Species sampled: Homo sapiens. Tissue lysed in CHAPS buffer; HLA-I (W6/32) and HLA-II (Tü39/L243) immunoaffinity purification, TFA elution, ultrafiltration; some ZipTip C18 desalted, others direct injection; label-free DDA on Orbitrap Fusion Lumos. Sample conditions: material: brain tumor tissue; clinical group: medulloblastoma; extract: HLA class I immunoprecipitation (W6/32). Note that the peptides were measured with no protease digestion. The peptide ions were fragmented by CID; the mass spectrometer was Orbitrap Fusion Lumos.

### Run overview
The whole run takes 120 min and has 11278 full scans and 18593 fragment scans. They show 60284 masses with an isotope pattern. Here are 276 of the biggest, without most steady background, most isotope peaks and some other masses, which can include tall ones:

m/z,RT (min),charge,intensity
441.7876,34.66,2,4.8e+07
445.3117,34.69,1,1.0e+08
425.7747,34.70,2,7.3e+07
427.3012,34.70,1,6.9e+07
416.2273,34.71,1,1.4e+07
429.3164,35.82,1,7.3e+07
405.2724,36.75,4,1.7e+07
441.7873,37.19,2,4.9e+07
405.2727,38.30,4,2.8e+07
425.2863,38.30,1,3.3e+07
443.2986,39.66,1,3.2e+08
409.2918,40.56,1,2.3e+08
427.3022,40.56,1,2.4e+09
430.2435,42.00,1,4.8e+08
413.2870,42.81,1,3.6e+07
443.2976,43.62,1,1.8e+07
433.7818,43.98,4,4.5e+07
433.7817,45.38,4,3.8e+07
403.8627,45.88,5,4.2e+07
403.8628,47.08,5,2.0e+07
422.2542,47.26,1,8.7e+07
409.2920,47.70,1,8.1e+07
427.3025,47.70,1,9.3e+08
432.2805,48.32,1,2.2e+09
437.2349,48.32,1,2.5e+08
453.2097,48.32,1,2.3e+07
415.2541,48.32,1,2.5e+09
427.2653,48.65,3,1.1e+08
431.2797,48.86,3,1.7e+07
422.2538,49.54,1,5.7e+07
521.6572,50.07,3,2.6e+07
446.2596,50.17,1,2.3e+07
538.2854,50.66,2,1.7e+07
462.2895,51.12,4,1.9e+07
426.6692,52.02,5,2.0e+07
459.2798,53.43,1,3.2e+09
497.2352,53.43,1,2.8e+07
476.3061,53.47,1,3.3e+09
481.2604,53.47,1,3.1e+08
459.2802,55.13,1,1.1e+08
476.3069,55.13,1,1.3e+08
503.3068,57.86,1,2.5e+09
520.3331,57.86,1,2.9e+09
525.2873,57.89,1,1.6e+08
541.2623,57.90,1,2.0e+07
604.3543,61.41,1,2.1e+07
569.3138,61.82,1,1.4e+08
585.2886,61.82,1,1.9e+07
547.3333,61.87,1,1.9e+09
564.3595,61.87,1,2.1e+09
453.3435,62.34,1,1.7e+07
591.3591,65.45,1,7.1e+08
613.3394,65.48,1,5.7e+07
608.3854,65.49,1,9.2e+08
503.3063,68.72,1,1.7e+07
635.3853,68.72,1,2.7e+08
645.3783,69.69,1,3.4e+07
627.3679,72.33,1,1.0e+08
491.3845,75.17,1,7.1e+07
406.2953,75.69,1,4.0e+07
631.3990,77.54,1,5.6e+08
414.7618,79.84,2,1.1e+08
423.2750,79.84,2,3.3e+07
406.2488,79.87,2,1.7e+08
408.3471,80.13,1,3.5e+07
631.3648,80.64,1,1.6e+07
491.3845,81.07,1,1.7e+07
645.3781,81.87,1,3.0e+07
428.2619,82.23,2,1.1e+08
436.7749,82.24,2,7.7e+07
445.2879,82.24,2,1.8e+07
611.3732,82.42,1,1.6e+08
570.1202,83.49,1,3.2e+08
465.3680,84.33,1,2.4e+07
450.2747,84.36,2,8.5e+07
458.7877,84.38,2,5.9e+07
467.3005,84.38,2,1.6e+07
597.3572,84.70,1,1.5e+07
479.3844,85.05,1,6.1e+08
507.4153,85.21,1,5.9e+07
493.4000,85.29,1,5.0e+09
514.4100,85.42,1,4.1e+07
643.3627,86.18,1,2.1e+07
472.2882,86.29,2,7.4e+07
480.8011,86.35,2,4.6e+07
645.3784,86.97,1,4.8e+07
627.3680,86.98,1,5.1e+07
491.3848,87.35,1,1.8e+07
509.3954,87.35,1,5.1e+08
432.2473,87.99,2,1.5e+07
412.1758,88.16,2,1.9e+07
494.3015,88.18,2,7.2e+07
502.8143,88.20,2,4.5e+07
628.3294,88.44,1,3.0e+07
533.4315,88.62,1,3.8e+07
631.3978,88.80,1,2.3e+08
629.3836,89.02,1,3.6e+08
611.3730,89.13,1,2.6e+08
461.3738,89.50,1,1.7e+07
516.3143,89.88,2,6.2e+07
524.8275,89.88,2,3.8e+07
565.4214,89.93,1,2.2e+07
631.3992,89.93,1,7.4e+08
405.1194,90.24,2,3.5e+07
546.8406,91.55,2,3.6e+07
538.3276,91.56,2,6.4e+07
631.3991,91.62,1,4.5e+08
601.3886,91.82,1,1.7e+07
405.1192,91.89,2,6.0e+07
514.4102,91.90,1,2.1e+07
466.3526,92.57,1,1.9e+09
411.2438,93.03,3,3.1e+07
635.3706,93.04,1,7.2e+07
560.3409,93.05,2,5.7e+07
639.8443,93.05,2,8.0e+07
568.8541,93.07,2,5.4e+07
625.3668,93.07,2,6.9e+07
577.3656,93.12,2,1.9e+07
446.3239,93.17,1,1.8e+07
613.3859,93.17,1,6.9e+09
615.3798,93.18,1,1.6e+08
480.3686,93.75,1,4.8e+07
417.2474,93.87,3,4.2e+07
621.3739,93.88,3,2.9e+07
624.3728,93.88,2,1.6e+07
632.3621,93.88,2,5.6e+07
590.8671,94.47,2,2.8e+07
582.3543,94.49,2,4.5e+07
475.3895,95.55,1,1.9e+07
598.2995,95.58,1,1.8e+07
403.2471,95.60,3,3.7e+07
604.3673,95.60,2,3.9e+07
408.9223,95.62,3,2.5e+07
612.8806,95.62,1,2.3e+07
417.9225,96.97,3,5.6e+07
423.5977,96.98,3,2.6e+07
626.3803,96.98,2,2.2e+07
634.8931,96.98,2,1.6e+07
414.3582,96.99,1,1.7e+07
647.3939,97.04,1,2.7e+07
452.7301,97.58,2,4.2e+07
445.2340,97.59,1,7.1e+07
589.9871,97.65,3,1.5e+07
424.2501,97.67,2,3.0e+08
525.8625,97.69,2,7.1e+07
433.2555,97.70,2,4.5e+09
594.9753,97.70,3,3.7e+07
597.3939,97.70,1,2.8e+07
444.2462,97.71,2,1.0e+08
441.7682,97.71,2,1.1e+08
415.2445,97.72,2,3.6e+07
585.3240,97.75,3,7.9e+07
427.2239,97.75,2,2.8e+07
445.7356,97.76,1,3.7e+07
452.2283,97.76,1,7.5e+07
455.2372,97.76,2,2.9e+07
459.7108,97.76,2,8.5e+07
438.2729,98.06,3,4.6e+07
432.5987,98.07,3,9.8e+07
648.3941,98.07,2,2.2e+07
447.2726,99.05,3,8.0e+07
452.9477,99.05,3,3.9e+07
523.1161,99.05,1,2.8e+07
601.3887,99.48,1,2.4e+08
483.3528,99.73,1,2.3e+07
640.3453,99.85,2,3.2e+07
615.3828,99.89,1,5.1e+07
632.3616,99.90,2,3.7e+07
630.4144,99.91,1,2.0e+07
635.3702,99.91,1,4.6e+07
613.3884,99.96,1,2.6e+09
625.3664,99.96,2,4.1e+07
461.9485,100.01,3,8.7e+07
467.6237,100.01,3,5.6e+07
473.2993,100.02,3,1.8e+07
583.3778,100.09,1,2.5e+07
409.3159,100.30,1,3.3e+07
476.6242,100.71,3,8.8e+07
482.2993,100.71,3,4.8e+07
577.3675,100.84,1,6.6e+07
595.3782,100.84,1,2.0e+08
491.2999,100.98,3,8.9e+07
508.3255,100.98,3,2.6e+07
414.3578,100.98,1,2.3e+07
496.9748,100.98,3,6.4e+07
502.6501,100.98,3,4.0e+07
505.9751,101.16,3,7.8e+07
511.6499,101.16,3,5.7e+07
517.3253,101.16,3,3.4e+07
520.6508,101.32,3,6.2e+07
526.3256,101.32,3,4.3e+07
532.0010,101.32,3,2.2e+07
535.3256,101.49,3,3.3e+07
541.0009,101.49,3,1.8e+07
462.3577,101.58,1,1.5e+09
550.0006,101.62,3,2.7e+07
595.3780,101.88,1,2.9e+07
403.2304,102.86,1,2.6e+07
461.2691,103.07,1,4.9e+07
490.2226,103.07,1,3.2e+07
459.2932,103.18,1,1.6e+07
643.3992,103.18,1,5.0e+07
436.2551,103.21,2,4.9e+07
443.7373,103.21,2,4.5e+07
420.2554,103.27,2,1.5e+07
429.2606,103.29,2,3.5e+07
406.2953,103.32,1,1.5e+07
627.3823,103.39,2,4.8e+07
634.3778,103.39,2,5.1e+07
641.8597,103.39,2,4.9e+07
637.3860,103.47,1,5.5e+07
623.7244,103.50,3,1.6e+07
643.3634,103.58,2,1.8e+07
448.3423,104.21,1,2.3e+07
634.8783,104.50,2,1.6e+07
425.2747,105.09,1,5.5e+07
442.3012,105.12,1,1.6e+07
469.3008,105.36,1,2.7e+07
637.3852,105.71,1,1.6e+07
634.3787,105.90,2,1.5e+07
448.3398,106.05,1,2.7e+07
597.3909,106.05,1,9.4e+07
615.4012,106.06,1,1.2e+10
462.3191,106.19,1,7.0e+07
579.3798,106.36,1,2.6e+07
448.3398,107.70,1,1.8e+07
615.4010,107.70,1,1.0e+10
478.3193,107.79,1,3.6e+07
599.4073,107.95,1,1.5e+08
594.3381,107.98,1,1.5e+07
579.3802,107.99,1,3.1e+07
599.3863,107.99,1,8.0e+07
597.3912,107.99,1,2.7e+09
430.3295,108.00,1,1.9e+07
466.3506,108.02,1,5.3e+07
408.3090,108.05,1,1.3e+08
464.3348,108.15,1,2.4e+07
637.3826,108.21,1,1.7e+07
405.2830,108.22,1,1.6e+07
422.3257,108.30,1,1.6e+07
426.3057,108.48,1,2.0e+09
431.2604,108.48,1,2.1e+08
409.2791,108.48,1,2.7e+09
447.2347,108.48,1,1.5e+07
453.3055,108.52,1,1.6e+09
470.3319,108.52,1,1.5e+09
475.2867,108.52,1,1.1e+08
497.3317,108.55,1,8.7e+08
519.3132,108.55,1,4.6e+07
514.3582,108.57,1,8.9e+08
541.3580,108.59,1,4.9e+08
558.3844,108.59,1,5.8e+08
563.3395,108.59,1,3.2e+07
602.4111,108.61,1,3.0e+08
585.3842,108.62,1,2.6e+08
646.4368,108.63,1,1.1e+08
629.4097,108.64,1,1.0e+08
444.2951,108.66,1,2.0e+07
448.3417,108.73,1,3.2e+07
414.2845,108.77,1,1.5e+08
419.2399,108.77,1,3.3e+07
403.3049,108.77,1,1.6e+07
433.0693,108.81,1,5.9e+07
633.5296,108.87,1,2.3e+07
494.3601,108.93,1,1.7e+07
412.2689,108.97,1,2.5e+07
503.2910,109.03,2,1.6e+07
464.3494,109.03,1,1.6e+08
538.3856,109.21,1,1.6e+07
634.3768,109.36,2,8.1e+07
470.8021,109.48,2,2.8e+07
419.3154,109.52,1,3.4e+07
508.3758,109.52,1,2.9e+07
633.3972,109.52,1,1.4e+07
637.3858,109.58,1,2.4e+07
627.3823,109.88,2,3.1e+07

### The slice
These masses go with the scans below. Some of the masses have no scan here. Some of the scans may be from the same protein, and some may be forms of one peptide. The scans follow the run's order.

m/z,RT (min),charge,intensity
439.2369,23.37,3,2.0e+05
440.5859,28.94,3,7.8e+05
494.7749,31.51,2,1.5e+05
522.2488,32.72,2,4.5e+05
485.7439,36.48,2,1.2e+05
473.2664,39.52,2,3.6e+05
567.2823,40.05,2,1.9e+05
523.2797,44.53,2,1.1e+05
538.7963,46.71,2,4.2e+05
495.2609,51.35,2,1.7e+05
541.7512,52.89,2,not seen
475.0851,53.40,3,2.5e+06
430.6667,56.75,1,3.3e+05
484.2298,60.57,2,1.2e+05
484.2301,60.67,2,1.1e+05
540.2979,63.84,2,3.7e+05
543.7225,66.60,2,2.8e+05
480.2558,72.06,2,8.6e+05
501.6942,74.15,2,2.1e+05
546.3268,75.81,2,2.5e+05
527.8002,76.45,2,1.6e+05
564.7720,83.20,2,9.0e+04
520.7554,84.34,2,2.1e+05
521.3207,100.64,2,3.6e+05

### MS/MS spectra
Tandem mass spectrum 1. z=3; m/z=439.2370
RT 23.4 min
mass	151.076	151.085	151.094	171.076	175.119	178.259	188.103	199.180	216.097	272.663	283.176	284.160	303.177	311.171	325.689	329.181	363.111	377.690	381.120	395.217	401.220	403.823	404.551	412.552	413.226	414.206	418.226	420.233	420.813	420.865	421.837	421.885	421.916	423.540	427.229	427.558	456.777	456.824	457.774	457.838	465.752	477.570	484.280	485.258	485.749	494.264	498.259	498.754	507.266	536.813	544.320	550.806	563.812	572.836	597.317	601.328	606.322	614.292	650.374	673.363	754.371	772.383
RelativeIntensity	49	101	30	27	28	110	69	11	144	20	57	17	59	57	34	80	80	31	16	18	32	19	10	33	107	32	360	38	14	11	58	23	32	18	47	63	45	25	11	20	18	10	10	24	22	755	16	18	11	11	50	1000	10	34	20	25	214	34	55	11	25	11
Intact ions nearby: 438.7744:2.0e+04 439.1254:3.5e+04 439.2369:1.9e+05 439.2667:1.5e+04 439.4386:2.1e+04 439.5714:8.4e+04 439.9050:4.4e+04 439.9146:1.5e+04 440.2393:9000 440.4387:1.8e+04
Best hit: NTIGKEEIQQR [0.99]
Protein: Spectrin alpha chain, non-erythrocytic 1 (SPTAN1, Q13813)
Peaks accounted for: y1 at 175.119, a2 at 188.103, b2 at 216.097, y4++ at 272.663, y2 at 303.177, b3-H2O at 311.171, b3 at 329.181, b7-H2O++ at 377.690, y10+++ at 401.220, y3-H2O at 413.226, y3-NH3 at 414.206, y7++ at 465.752, y8-H2O++ at 485.258, y8-NH3++ at 485.749, y8++ at 494.264, b9-H2O++ at 498.259, b9-NH3++ at 498.754, b9++ at 507.266, y4 at 544.320, y9++ at 550.806, y10++ at 601.328, y5 at 673.363, b7-H2O at 754.371, b7 at 772.383

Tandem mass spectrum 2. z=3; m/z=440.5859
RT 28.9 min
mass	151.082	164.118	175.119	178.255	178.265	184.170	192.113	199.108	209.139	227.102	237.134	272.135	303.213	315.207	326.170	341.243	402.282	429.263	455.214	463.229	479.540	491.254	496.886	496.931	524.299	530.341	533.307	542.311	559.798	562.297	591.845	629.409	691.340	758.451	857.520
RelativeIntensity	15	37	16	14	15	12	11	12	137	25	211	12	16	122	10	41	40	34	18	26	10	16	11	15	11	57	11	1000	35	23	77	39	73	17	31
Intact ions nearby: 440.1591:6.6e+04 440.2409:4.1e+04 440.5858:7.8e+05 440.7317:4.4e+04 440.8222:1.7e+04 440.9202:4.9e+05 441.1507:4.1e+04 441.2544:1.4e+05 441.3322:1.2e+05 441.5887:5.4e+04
Best hit: HVPEVEVQVKR [0.99]
Protein: SNRPN upstream reading frame protein (SNURF, Q9Y675)
Peaks accounted for: y1 at 175.119, PE-CO internal at 199.108, a2 at 209.139, PE internal at 227.102, b2 at 237.134, y2 at 303.213, y5++ at 315.207, VPE internal at 326.170, y3 at 402.282, y7++ at 429.263, PEVE internal at 455.214, b4 at 463.229, y4 at 530.341, y9-H2O++ at 533.307, y9++ at 542.311, b5 at 562.297, y10++ at 591.845, y5 at 629.409, b6 at 691.340, y6 at 758.451, y7 at 857.520

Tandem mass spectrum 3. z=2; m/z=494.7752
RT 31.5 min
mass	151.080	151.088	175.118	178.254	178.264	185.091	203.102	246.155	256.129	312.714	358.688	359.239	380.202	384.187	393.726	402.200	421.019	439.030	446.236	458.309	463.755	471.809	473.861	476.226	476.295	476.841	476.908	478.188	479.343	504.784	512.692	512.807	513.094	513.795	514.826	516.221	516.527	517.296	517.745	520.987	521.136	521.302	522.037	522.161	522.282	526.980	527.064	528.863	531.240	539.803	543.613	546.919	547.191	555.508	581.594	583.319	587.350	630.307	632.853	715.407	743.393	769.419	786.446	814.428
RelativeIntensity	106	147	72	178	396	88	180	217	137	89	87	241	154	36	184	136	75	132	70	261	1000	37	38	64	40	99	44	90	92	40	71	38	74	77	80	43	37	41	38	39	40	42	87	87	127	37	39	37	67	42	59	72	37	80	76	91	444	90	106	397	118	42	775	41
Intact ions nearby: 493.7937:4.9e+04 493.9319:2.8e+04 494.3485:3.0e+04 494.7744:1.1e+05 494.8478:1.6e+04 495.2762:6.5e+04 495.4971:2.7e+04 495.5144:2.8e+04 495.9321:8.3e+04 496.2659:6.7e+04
Best hit: TTAQEVLAR [0.99]
Protein: DNA replication factor Cdt1 (CDT1, Q9H211)
Peaks accounted for: y1 at 175.118, b2-H2O at 185.091, b2 at 203.102, y2 at 246.155, b3-H2O at 256.129, y3 at 359.239, b4-H2O at 384.187, y7++ at 393.726, b4 at 402.200, y4 at 458.309, b5 at 531.240, y5 at 587.350, b6 at 630.307, y6 at 715.407, b7 at 743.393, y7-NH3 at 769.419, y7 at 786.446, b8 at 814.428

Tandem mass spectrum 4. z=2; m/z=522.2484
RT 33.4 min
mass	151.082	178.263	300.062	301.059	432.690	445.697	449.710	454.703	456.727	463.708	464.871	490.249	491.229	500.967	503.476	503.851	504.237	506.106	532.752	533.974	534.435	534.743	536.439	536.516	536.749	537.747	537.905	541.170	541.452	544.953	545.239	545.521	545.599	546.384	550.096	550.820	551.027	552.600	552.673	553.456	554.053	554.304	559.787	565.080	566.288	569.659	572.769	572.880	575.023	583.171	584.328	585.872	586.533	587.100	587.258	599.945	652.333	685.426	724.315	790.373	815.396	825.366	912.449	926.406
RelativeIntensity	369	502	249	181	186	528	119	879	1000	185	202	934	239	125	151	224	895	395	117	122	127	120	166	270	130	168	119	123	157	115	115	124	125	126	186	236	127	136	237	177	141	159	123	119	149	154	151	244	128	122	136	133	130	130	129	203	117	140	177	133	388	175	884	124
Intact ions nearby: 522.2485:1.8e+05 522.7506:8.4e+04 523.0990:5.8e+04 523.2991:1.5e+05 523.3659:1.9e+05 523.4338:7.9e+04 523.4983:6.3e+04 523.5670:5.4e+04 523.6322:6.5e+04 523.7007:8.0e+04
Best hit: MPYKGM(ox)TTV [0.99]
Protein: Dihydropyrimidinase-related protein 3 (DPYSL3, Q14195)
Peaks accounted for: b8-H2O++ at 454.703, y8++ at 456.727, b8++ at 463.708, prec-CH4SO++ at 490.249, y6 at 652.333, b6 at 724.315, y7 at 815.396, b7 at 825.366, y8 at 912.449, b8 at 926.406

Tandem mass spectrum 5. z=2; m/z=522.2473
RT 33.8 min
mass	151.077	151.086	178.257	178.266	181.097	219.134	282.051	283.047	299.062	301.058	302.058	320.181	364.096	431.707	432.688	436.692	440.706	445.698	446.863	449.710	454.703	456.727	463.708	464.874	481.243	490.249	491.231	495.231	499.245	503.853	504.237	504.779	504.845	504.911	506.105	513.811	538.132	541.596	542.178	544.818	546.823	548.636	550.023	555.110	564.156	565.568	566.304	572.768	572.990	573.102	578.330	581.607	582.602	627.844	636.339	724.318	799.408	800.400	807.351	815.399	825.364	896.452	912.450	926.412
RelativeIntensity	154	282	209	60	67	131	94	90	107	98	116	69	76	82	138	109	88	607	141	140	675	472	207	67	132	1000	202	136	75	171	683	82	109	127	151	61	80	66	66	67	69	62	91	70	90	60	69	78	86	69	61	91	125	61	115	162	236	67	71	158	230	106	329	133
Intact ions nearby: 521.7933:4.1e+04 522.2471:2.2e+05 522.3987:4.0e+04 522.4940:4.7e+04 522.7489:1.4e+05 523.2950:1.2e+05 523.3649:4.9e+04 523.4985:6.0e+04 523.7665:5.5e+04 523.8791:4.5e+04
Same precursor as scan 4 and at about the same time. The peaks in common include that scan's b6, b7, b8, b8++, y7, y8 and y8++.
Best hit: MPYKGM(ox)TTV [0.85]; or M(ox)PYKGMTTV [0.10]
Protein: Dihydropyrimidinase-related protein 3 (DPYSL3, Q14195)
Peaks accounted for (first sequence): y2 at 219.134, y3 at 320.181, b8-H2O++ at 454.703, y8++ at 456.727, b8++ at 463.708, prec-CH4SO++ at 490.249, b6 at 724.318, b7-H2O at 807.351, y7 at 815.399, b7 at 825.364, y8 at 912.450, b8 at 926.412

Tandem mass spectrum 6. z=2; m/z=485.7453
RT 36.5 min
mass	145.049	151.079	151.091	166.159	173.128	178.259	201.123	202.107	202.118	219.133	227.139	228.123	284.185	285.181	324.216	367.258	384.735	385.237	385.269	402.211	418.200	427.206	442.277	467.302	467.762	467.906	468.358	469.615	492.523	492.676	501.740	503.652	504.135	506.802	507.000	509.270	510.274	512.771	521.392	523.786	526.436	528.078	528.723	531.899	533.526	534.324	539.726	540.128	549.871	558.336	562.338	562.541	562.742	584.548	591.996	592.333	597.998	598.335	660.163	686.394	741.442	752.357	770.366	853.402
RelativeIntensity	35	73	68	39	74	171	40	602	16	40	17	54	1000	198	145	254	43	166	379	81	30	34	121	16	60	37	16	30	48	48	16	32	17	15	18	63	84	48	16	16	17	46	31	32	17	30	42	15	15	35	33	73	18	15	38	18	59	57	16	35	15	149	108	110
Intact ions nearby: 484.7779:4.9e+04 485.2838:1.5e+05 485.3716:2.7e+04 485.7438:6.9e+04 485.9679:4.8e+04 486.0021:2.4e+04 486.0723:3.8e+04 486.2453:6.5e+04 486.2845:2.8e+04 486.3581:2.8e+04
Best hit: SLDEHVATV [0.70]
Protein: Transmembrane protein 132E (TMEM132E, Q6IEE7), if the peptide is right
Peaks accounted for: a2 at 173.128, b2 at 201.123, y2 at 219.133, b8-H2O++ at 418.200, b8++ at 427.206, b7 at 752.357, y7 at 770.366, b8 at 853.402

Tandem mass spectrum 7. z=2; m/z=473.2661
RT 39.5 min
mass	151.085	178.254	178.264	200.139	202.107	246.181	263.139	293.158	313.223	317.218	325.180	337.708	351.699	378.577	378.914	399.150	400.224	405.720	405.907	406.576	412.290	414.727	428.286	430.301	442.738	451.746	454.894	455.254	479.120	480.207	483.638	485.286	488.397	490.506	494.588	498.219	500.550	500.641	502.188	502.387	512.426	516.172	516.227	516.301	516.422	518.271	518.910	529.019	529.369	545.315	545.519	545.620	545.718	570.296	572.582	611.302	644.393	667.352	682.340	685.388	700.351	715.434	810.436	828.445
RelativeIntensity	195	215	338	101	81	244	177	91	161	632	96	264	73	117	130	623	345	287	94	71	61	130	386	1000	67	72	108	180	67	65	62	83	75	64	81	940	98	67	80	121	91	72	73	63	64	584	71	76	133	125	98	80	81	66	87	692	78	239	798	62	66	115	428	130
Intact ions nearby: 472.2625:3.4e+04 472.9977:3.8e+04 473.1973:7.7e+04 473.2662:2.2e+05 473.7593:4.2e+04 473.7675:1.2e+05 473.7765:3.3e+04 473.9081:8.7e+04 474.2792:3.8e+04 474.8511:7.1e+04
Best hit: ETADVIAKV [0.99]
Protein: Trafficking protein particle complex subunit 3 (TRAPPC3, O43617)
Peaks accounted for: AK internal at 200.139, y2 at 246.181, IAK internal at 313.223, y3 at 317.218, b4-H2O at 399.150, b8-H2O++ at 405.720, y4-H2O at 412.290, b8++ at 414.727, y4 at 430.301, b5-H2O at 498.219, b5 at 516.227, y5 at 529.369, b6-H2O at 611.302, y6 at 644.393, b7-H2O at 682.340, b7 at 700.351, y7 at 715.434, b8-H2O at 810.436, b8 at 828.445

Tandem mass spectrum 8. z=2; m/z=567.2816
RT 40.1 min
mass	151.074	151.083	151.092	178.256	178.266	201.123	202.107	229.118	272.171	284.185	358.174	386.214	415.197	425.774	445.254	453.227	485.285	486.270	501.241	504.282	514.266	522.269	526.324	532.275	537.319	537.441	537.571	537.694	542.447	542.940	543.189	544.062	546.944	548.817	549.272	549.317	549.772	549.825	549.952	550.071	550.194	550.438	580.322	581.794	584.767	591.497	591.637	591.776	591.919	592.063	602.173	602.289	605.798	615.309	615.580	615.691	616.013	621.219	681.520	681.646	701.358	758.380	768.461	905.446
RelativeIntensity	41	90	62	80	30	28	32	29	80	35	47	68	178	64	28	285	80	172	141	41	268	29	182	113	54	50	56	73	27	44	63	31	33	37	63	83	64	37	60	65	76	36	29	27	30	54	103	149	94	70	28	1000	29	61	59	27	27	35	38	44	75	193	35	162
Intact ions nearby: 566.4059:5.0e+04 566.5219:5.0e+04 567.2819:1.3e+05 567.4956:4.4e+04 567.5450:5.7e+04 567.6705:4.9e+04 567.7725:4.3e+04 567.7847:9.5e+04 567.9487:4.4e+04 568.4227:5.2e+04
Best hit: EVFGVTDNPR [0.99]
Protein: Modulator of apoptosis 1 (MOAP1, Q96BY2)
Peaks accounted for: a2 at 201.123, b2 at 229.118, y2 at 272.171, b3-H2O at 358.174, y3 at 386.214, b4-H2O at 415.197, y8++ at 453.227, y4 at 501.241, a5 at 504.282, b5-H2O at 514.266, b5 at 532.275, y5 at 602.289, b6-H2O at 615.309, y6 at 701.358, y7 at 758.380, y8 at 905.446

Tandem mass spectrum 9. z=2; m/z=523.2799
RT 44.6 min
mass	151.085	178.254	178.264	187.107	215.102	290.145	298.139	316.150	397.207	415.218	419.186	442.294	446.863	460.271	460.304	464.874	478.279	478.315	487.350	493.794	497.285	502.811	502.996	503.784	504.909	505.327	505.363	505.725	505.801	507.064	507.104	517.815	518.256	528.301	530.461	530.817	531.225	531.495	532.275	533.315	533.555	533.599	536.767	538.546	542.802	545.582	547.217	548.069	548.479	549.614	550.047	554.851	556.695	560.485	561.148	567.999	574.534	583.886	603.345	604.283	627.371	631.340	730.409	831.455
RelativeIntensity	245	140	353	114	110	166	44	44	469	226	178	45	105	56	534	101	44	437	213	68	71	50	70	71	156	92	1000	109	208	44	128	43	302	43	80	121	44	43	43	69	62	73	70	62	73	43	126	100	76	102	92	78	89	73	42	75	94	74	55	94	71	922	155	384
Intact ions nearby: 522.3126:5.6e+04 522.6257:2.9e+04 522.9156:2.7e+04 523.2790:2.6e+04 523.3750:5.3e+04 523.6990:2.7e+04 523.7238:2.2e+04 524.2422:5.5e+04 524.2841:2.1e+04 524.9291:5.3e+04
Best hit: DVTVIVEDR [0.99]
Protein: Transcriptional regulator Kaiso (ZBTB33, Q86T24)
Peaks accounted for: a2 at 187.107, b2 at 215.102, y2 at 290.145, b3-H2O at 298.139, b3 at 316.150, b4-H2O at 397.207, b4 at 415.218, y3 at 419.186, y4 at 518.256, b5 at 528.301, b6 at 627.371, y5 at 631.340, y6 at 730.409, y7 at 831.455

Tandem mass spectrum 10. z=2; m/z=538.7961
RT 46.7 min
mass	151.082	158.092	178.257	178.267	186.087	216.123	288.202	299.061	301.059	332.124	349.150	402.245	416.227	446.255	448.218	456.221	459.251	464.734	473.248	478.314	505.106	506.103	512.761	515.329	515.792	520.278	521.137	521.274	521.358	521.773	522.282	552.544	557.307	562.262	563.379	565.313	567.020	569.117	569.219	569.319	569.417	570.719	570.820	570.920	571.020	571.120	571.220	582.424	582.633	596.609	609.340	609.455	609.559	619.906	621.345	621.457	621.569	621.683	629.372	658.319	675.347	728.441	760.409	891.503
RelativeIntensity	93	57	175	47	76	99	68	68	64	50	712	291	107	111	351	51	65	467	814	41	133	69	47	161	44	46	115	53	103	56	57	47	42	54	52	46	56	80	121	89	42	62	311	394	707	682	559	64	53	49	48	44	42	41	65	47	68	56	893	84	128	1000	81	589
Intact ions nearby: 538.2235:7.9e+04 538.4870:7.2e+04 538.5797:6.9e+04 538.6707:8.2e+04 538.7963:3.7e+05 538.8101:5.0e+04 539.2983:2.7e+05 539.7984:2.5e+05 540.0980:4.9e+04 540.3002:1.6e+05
Best hit: NAYVNINRI [0.99]
Protein: Kalirin (KALRN, O60229)
Peaks accounted for: a2 at 158.092, b2 at 186.087, y2 at 288.202, b3-NH3 at 332.124, b3 at 349.150, y3 at 402.245, y7++ at 446.255, b4 at 448.218, b8-NH3++ at 464.734, b8++ at 473.248, y4 at 515.329, b5 at 562.262, y5 at 629.372, b6-NH3 at 658.319, b6 at 675.347, y6 at 728.441, y7 at 891.503

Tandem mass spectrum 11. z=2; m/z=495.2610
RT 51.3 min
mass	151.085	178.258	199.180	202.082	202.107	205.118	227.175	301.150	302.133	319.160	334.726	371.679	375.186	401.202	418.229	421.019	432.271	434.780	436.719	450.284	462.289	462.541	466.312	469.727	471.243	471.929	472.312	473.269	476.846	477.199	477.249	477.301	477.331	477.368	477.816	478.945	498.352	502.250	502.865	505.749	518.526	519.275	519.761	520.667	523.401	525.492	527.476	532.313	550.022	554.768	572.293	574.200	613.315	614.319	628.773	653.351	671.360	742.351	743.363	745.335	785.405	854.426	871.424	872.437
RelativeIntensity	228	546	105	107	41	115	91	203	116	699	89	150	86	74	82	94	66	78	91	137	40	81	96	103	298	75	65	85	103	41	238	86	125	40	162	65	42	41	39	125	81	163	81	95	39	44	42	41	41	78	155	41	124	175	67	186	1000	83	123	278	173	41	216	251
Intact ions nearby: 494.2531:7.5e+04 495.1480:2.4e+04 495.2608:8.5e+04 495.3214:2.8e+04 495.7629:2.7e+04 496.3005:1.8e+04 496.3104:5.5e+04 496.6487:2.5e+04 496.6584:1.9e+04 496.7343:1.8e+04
Best hit: ILDETVNSV [0.99]
Protein: Ran-binding protein 6 (RANBP6, O60518)
Peaks accounted for: a2 at 199.180, NS internal at 202.082, y2 at 205.118, b2 at 227.175, y3-H2O at 301.150, y3-NH3 at 302.133, y3 at 319.160, y4-NH3 at 401.202, y4 at 418.229, b4 at 471.243, y5-NH3 at 502.250, y5 at 519.275, b5 at 572.293, b6-H2O at 653.351, b6 at 671.360, y7-H2O at 745.335, b7 at 785.405, b8-H2O at 854.426, b8 at 872.437

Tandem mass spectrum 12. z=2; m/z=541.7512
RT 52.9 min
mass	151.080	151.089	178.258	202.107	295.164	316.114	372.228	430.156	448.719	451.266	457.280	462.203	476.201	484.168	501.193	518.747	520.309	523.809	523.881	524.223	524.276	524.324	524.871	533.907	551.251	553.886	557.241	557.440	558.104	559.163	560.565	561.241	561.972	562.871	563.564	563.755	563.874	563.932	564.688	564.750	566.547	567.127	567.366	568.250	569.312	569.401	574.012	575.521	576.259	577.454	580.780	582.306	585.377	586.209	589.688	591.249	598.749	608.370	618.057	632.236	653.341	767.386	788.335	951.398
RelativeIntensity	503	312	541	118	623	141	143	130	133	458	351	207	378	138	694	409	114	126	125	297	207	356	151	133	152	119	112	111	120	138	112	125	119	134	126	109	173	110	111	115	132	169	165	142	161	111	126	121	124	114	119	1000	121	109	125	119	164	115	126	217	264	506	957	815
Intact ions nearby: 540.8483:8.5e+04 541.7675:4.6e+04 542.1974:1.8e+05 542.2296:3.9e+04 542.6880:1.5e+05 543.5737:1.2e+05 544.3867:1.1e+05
Best hit: DAENAMRYI [0.99]
Protein: Nuclear cap-binding protein subunit 2 (NCBP2, P52298)
Peaks accounted for: y2 at 295.164, b3 at 316.114, b4 at 430.156, y7++ at 448.719, y3 at 451.266, b8++ at 476.201, b5-NH3 at 484.168, b5 at 501.193, y4 at 582.306, b6 at 632.236, y5 at 653.341, y6 at 767.386, b7 at 788.335, b8 at 951.398

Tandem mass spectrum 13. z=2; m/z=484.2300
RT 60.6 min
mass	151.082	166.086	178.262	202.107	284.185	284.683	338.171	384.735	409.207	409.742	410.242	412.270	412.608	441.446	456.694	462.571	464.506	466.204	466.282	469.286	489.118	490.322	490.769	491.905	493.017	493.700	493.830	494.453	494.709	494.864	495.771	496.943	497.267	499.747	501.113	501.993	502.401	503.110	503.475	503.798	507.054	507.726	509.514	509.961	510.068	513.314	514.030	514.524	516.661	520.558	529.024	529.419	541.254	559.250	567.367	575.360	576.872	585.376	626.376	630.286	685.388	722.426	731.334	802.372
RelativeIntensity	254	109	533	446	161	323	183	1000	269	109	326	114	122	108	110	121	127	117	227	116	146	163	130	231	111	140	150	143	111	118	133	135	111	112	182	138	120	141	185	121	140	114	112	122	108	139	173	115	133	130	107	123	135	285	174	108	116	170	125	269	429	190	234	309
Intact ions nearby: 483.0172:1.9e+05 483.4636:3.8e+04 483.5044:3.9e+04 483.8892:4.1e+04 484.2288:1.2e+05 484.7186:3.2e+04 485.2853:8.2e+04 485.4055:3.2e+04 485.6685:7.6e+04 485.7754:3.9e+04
Best hit: GFPEQATAF [0.90]
Protein: Sterile alpha motif domain-containing protein 1 (SAMD1, Q6SPF0)
Peaks accounted for: y1 at 166.086, y3 at 338.171, y4 at 409.207, b5 at 559.250, b6 at 630.286, b7 at 731.334, b8 at 802.372

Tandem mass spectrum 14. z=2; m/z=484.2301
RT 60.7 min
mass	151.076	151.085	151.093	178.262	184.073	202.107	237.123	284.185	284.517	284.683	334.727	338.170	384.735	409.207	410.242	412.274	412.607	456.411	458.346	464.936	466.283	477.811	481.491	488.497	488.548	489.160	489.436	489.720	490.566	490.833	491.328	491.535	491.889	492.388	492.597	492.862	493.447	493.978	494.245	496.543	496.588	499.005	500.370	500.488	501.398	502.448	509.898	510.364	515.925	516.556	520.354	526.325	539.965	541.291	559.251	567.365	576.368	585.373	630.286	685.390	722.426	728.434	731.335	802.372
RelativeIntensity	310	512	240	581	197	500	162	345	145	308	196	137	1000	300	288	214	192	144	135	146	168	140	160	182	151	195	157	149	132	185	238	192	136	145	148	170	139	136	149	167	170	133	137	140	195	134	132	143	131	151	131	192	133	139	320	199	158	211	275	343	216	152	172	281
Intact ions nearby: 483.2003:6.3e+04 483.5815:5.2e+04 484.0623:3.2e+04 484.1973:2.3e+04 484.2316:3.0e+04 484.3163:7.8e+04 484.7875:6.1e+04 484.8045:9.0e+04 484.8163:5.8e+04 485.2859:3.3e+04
Same precursor as scan 13 and at about the same time. Recurring here: scan 13's b5, b6, b7, b8, y3 and y4.
Best hit: GFPEQATAF [0.90]
Protein: Sterile alpha motif domain-containing protein 1 (SAMD1, Q6SPF0)
Peaks accounted for: y2 at 237.123, y3 at 338.170, y4 at 409.207, b5 at 559.251, b6 at 630.286, b7 at 731.335, b8 at 802.372

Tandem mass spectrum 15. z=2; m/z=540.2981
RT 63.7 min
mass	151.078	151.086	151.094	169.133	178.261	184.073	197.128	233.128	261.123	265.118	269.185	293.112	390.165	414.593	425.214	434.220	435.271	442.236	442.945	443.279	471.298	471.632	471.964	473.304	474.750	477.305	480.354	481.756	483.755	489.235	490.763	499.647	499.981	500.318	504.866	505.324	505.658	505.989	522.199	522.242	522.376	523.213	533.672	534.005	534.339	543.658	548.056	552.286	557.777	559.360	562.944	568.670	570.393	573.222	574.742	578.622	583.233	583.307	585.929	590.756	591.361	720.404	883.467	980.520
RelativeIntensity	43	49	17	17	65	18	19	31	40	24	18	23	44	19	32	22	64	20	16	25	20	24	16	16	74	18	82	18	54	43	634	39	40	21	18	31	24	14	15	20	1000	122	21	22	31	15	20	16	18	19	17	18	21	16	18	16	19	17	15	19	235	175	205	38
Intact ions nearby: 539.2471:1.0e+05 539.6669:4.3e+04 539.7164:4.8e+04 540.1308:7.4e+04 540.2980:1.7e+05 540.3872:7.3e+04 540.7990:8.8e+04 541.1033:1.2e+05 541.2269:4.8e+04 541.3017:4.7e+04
Best hit: VPYEGVFRI [0.99]
Protein: Interleukin-34 (IL34, Q6ZMJ4)
Peaks accounted for: a2 at 169.133, b2 at 197.128, PYE internal at 390.165, y3 at 435.271, y7++ at 442.236, b8++ at 474.750, y8-H2O++ at 481.756, b4 at 489.235, y8++ at 490.763, y4 at 534.339, y5 at 591.361, y6 at 720.404, y7 at 883.467, y8 at 980.520

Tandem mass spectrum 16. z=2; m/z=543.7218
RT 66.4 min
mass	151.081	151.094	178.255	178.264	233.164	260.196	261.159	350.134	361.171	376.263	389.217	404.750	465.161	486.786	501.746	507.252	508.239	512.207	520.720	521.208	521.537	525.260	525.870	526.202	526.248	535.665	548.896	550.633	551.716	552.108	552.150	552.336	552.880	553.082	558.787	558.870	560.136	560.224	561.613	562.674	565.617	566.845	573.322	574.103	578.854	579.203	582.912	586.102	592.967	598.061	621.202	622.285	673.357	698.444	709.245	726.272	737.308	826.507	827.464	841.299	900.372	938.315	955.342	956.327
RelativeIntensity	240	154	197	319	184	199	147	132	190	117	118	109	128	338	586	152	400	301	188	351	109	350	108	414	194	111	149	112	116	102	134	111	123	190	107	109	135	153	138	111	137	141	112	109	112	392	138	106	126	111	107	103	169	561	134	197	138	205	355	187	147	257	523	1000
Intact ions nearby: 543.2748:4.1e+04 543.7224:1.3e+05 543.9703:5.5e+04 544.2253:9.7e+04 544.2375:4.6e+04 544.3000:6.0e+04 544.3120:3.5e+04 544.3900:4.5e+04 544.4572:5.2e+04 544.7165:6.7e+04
Best hit: DAYDNFDNI [0.99]
Protein: Clathrin heavy chain 1 (CLTC, Q00610) (or a close relative)
Peaks accounted for: b3 at 350.134, y3 at 361.171, b4 at 465.161, y4 at 508.239, b5 at 579.203, y5 at 622.285, b6-NH3 at 709.245, b6 at 726.272, y6 at 737.308, b7 at 841.299, y7 at 900.372, b8-NH3 at 938.315, b8 at 955.342

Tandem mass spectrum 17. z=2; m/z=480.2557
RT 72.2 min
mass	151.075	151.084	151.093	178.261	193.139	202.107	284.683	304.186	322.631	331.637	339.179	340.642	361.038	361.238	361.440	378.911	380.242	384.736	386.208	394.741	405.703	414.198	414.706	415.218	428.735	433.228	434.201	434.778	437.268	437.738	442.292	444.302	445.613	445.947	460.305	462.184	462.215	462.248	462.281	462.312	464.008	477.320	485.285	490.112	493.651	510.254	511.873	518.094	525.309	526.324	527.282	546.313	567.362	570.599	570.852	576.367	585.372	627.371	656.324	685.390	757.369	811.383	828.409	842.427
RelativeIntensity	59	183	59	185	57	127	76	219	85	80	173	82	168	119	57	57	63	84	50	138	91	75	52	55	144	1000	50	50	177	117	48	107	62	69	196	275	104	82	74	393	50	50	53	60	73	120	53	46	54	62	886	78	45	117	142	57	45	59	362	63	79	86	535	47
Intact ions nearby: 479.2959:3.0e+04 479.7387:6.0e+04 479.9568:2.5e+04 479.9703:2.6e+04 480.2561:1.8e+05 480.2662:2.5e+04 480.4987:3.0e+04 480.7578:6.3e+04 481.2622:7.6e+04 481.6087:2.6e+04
Best hit: DALNIETAI [0.98]
Protein: Annexin A2 (ANXA2, P07355) (or a close relative)
Peaks accounted for: y3 at 304.186, b4 at 414.198, y4-H2O at 415.218, y4 at 433.228, b5-NH3 at 510.254, b5 at 527.282, y5 at 546.313, b6 at 656.324, b7 at 757.369, b8-NH3 at 811.383, b8 at 828.409

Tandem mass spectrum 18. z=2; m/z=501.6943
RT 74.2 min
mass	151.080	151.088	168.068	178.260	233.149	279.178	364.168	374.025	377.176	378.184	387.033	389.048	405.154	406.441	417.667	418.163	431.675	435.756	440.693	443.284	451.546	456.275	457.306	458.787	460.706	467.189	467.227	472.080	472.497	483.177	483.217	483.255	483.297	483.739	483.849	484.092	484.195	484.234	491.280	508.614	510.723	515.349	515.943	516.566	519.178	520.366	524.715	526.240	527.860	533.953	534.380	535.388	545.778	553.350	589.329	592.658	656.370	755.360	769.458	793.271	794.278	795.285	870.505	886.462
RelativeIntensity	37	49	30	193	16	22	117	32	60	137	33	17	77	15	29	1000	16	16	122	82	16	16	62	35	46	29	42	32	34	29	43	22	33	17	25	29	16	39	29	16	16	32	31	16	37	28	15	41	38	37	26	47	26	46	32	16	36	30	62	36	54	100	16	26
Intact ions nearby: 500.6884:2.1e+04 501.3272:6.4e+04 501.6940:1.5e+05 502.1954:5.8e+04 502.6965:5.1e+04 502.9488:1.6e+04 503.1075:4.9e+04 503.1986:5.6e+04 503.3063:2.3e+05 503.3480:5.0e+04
Best hit: no reliable match

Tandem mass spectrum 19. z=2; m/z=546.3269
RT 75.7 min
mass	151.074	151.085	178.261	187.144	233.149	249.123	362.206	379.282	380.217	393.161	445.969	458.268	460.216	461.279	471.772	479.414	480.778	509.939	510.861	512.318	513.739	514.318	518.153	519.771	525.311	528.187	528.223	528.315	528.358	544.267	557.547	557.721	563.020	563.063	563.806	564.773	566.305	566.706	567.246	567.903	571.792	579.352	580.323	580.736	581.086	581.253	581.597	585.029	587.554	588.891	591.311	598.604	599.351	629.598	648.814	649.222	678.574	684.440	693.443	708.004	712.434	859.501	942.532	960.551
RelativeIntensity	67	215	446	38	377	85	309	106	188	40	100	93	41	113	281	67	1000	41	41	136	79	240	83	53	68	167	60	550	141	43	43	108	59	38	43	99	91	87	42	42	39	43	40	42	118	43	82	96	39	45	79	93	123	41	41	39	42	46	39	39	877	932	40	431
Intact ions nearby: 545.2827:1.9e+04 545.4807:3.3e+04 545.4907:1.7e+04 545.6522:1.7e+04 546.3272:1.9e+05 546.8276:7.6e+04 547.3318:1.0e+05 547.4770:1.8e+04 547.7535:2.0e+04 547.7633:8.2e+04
Best hit: RLIESLFTI [0.99]
Protein: General transcription factor 3C polypeptide 1 (GTF3C1, Q12789)
Peaks accounted for: y2 at 233.149, FT internal at 249.123, y3-H2O at 362.206, y3 at 380.217, b8-H2O++ at 471.772, b8++ at 480.778, b4 at 512.318, b5 at 599.351, a6 at 684.440, b6 at 712.434, b7 at 859.501, b8-H2O at 942.532, b8 at 960.551

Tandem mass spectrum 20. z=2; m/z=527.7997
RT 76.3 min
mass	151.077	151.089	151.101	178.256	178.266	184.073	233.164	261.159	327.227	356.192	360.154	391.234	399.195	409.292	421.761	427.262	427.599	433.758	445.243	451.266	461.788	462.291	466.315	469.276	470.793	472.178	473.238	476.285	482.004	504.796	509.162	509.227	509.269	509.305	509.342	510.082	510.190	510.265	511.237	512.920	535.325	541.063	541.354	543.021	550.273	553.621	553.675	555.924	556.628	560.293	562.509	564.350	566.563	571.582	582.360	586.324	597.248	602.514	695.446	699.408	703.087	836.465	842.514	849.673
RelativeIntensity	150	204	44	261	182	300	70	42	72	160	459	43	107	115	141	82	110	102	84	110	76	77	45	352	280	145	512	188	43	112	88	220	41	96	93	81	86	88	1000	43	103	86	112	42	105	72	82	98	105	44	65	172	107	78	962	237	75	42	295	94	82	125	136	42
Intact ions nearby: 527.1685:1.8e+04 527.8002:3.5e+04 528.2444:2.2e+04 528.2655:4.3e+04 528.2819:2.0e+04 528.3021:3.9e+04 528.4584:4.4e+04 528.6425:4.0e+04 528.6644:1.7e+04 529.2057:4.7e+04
Best hit: DPFIIIHSI [0.99]
Protein: NudC domain-containing protein 1 (NUDCD1, Q96RS6)
Peaks accounted for: y3 at 356.192, b3 at 360.154, y7++ at 421.761, a4 at 445.243, y4-H2O at 451.266, y4 at 469.276, b4 at 473.238, y5-H2O at 564.350, y5 at 582.360, b5 at 586.324, y6 at 695.446, b6 at 699.408, b7 at 836.465, y7 at 842.514

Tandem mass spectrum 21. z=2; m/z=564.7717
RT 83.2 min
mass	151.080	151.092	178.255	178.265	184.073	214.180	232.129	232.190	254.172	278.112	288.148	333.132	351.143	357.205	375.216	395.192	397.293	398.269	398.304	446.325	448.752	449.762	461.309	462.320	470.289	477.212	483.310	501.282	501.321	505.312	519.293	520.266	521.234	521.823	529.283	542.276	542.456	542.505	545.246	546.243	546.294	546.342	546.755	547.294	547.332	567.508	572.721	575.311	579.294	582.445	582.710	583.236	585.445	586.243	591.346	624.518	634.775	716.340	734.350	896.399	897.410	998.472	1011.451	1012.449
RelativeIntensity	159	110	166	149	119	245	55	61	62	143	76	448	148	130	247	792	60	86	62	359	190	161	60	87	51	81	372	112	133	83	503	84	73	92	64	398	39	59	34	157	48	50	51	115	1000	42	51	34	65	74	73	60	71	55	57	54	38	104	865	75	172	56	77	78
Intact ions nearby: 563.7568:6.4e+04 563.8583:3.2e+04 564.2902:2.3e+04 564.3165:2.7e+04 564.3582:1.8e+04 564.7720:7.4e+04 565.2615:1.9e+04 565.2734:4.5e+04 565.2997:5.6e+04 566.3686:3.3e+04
Best hit: FTWEGLYNV [0.80]
Protein: Ubiquitin carboxyl-terminal hydrolase 11 (USP11, P51784), if the peptide is right
Peaks accounted for: y2 at 232.129, y3 at 395.192, b6-H2O at 716.340, b6 at 734.350, b7 at 897.410, b8 at 1011.451, b8 13C at 1012.449

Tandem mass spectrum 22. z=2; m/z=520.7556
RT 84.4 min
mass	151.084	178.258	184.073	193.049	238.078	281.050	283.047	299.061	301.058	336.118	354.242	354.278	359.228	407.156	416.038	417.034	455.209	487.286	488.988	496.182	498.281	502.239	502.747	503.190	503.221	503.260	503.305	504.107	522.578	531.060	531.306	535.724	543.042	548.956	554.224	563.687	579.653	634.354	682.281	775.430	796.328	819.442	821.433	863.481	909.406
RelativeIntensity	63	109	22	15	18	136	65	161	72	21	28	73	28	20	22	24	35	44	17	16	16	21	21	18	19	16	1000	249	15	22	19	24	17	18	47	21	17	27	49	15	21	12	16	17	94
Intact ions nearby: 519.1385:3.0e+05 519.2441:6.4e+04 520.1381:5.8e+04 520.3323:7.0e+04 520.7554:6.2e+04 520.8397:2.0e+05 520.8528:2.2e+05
Best hit: DGYAFQNLI [0.90]
Protein: Serine/threonine-protein kinase tousled-like 2 (TLK2, Q86UE8)
Peaks accounted for: b3 at 336.118, y3 at 359.228, b4 at 407.156, y4 at 487.286, b5 at 554.224, y5 at 634.354, b6 at 682.281, b7 at 796.328, b8 at 909.406

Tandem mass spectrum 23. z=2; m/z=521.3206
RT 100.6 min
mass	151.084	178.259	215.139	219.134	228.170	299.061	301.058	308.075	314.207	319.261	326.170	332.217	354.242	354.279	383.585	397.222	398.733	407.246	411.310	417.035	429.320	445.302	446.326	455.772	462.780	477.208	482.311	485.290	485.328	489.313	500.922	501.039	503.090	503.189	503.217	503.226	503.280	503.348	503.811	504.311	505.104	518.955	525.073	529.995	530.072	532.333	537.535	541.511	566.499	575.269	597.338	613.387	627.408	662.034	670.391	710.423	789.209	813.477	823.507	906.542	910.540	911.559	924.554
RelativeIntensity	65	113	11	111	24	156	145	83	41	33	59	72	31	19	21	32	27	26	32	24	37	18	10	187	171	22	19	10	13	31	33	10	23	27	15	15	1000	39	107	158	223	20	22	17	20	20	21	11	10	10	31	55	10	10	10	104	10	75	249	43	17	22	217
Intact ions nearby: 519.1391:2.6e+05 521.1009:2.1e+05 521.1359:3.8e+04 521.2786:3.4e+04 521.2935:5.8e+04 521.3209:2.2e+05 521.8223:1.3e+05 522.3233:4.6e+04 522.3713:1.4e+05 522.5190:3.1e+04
Best hit: LPWISILTV [0.99]
Protein: Lathosterol oxidase (SC5D, O75845)
Peaks accounted for: y2 at 219.134, y3-H2O at 314.207, y3 at 332.217, b3 at 397.222, y4 at 445.302, y5 at 532.333, b5 at 597.338, y6-H2O at 627.408, b6 at 710.423, b7 at 823.507, b8-H2O at 906.542, y8-H2O at 910.540, b8 at 924.554

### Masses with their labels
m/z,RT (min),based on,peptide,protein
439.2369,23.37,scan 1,NTIGKEEIQQR,SPTAN1
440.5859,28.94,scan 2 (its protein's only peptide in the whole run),HVPEVEVQVKR,SNURF (rests on one peptide)
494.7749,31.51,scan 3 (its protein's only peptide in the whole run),TTAQEVLAR,CDT1 (rests on one peptide)
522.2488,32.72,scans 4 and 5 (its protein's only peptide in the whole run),MPYKGM(ox)TTV,DPYSL3 (rests on one peptide)
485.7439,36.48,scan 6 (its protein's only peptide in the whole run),SLDEHVATV (uncertain),"TMEM132E, if the peptide is right (rests on one peptide)"
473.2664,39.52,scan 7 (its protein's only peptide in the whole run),ETADVIAKV,TRAPPC3 (rests on one peptide)
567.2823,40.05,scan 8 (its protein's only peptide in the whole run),EVFGVTDNPR,MOAP1 (rests on one peptide)
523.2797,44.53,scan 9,DVTVIVEDR,ZBTB33
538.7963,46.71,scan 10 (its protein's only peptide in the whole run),NAYVNINRI,KALRN (rests on one peptide)
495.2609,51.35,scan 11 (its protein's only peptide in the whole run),ILDETVNSV,RANBP6 (rests on one peptide)
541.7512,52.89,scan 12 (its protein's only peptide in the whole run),DAENAMRYI,NCBP2 (rests on one peptide)
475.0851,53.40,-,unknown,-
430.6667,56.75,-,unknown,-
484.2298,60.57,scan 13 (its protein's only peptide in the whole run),GFPEQATAF,SAMD1 (rests on one peptide)
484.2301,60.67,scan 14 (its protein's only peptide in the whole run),GFPEQATAF,SAMD1 (rests on one peptide)
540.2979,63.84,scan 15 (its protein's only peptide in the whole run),VPYEGVFRI,IL34 (rests on one peptide)
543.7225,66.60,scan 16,DAYDNFDNI,CLTC (or a close relative)
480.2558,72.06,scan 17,DALNIETAI,ANXA2 (or a close relative)
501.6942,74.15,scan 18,unknown,-
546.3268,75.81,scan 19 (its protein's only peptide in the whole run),RLIESLFTI,GTF3C1 (rests on one peptide)
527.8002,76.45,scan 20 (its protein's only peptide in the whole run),DPFIIIHSI,NUDCD1 (rests on one peptide)
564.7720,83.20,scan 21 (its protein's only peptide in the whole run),FTWEGLYNV (uncertain),"USP11, if the peptide is right (rests on one peptide)"
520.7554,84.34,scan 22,DGYAFQNLI,TLK2
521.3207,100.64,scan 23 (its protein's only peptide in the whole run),LPWISILTV,SC5D (rests on one peptide)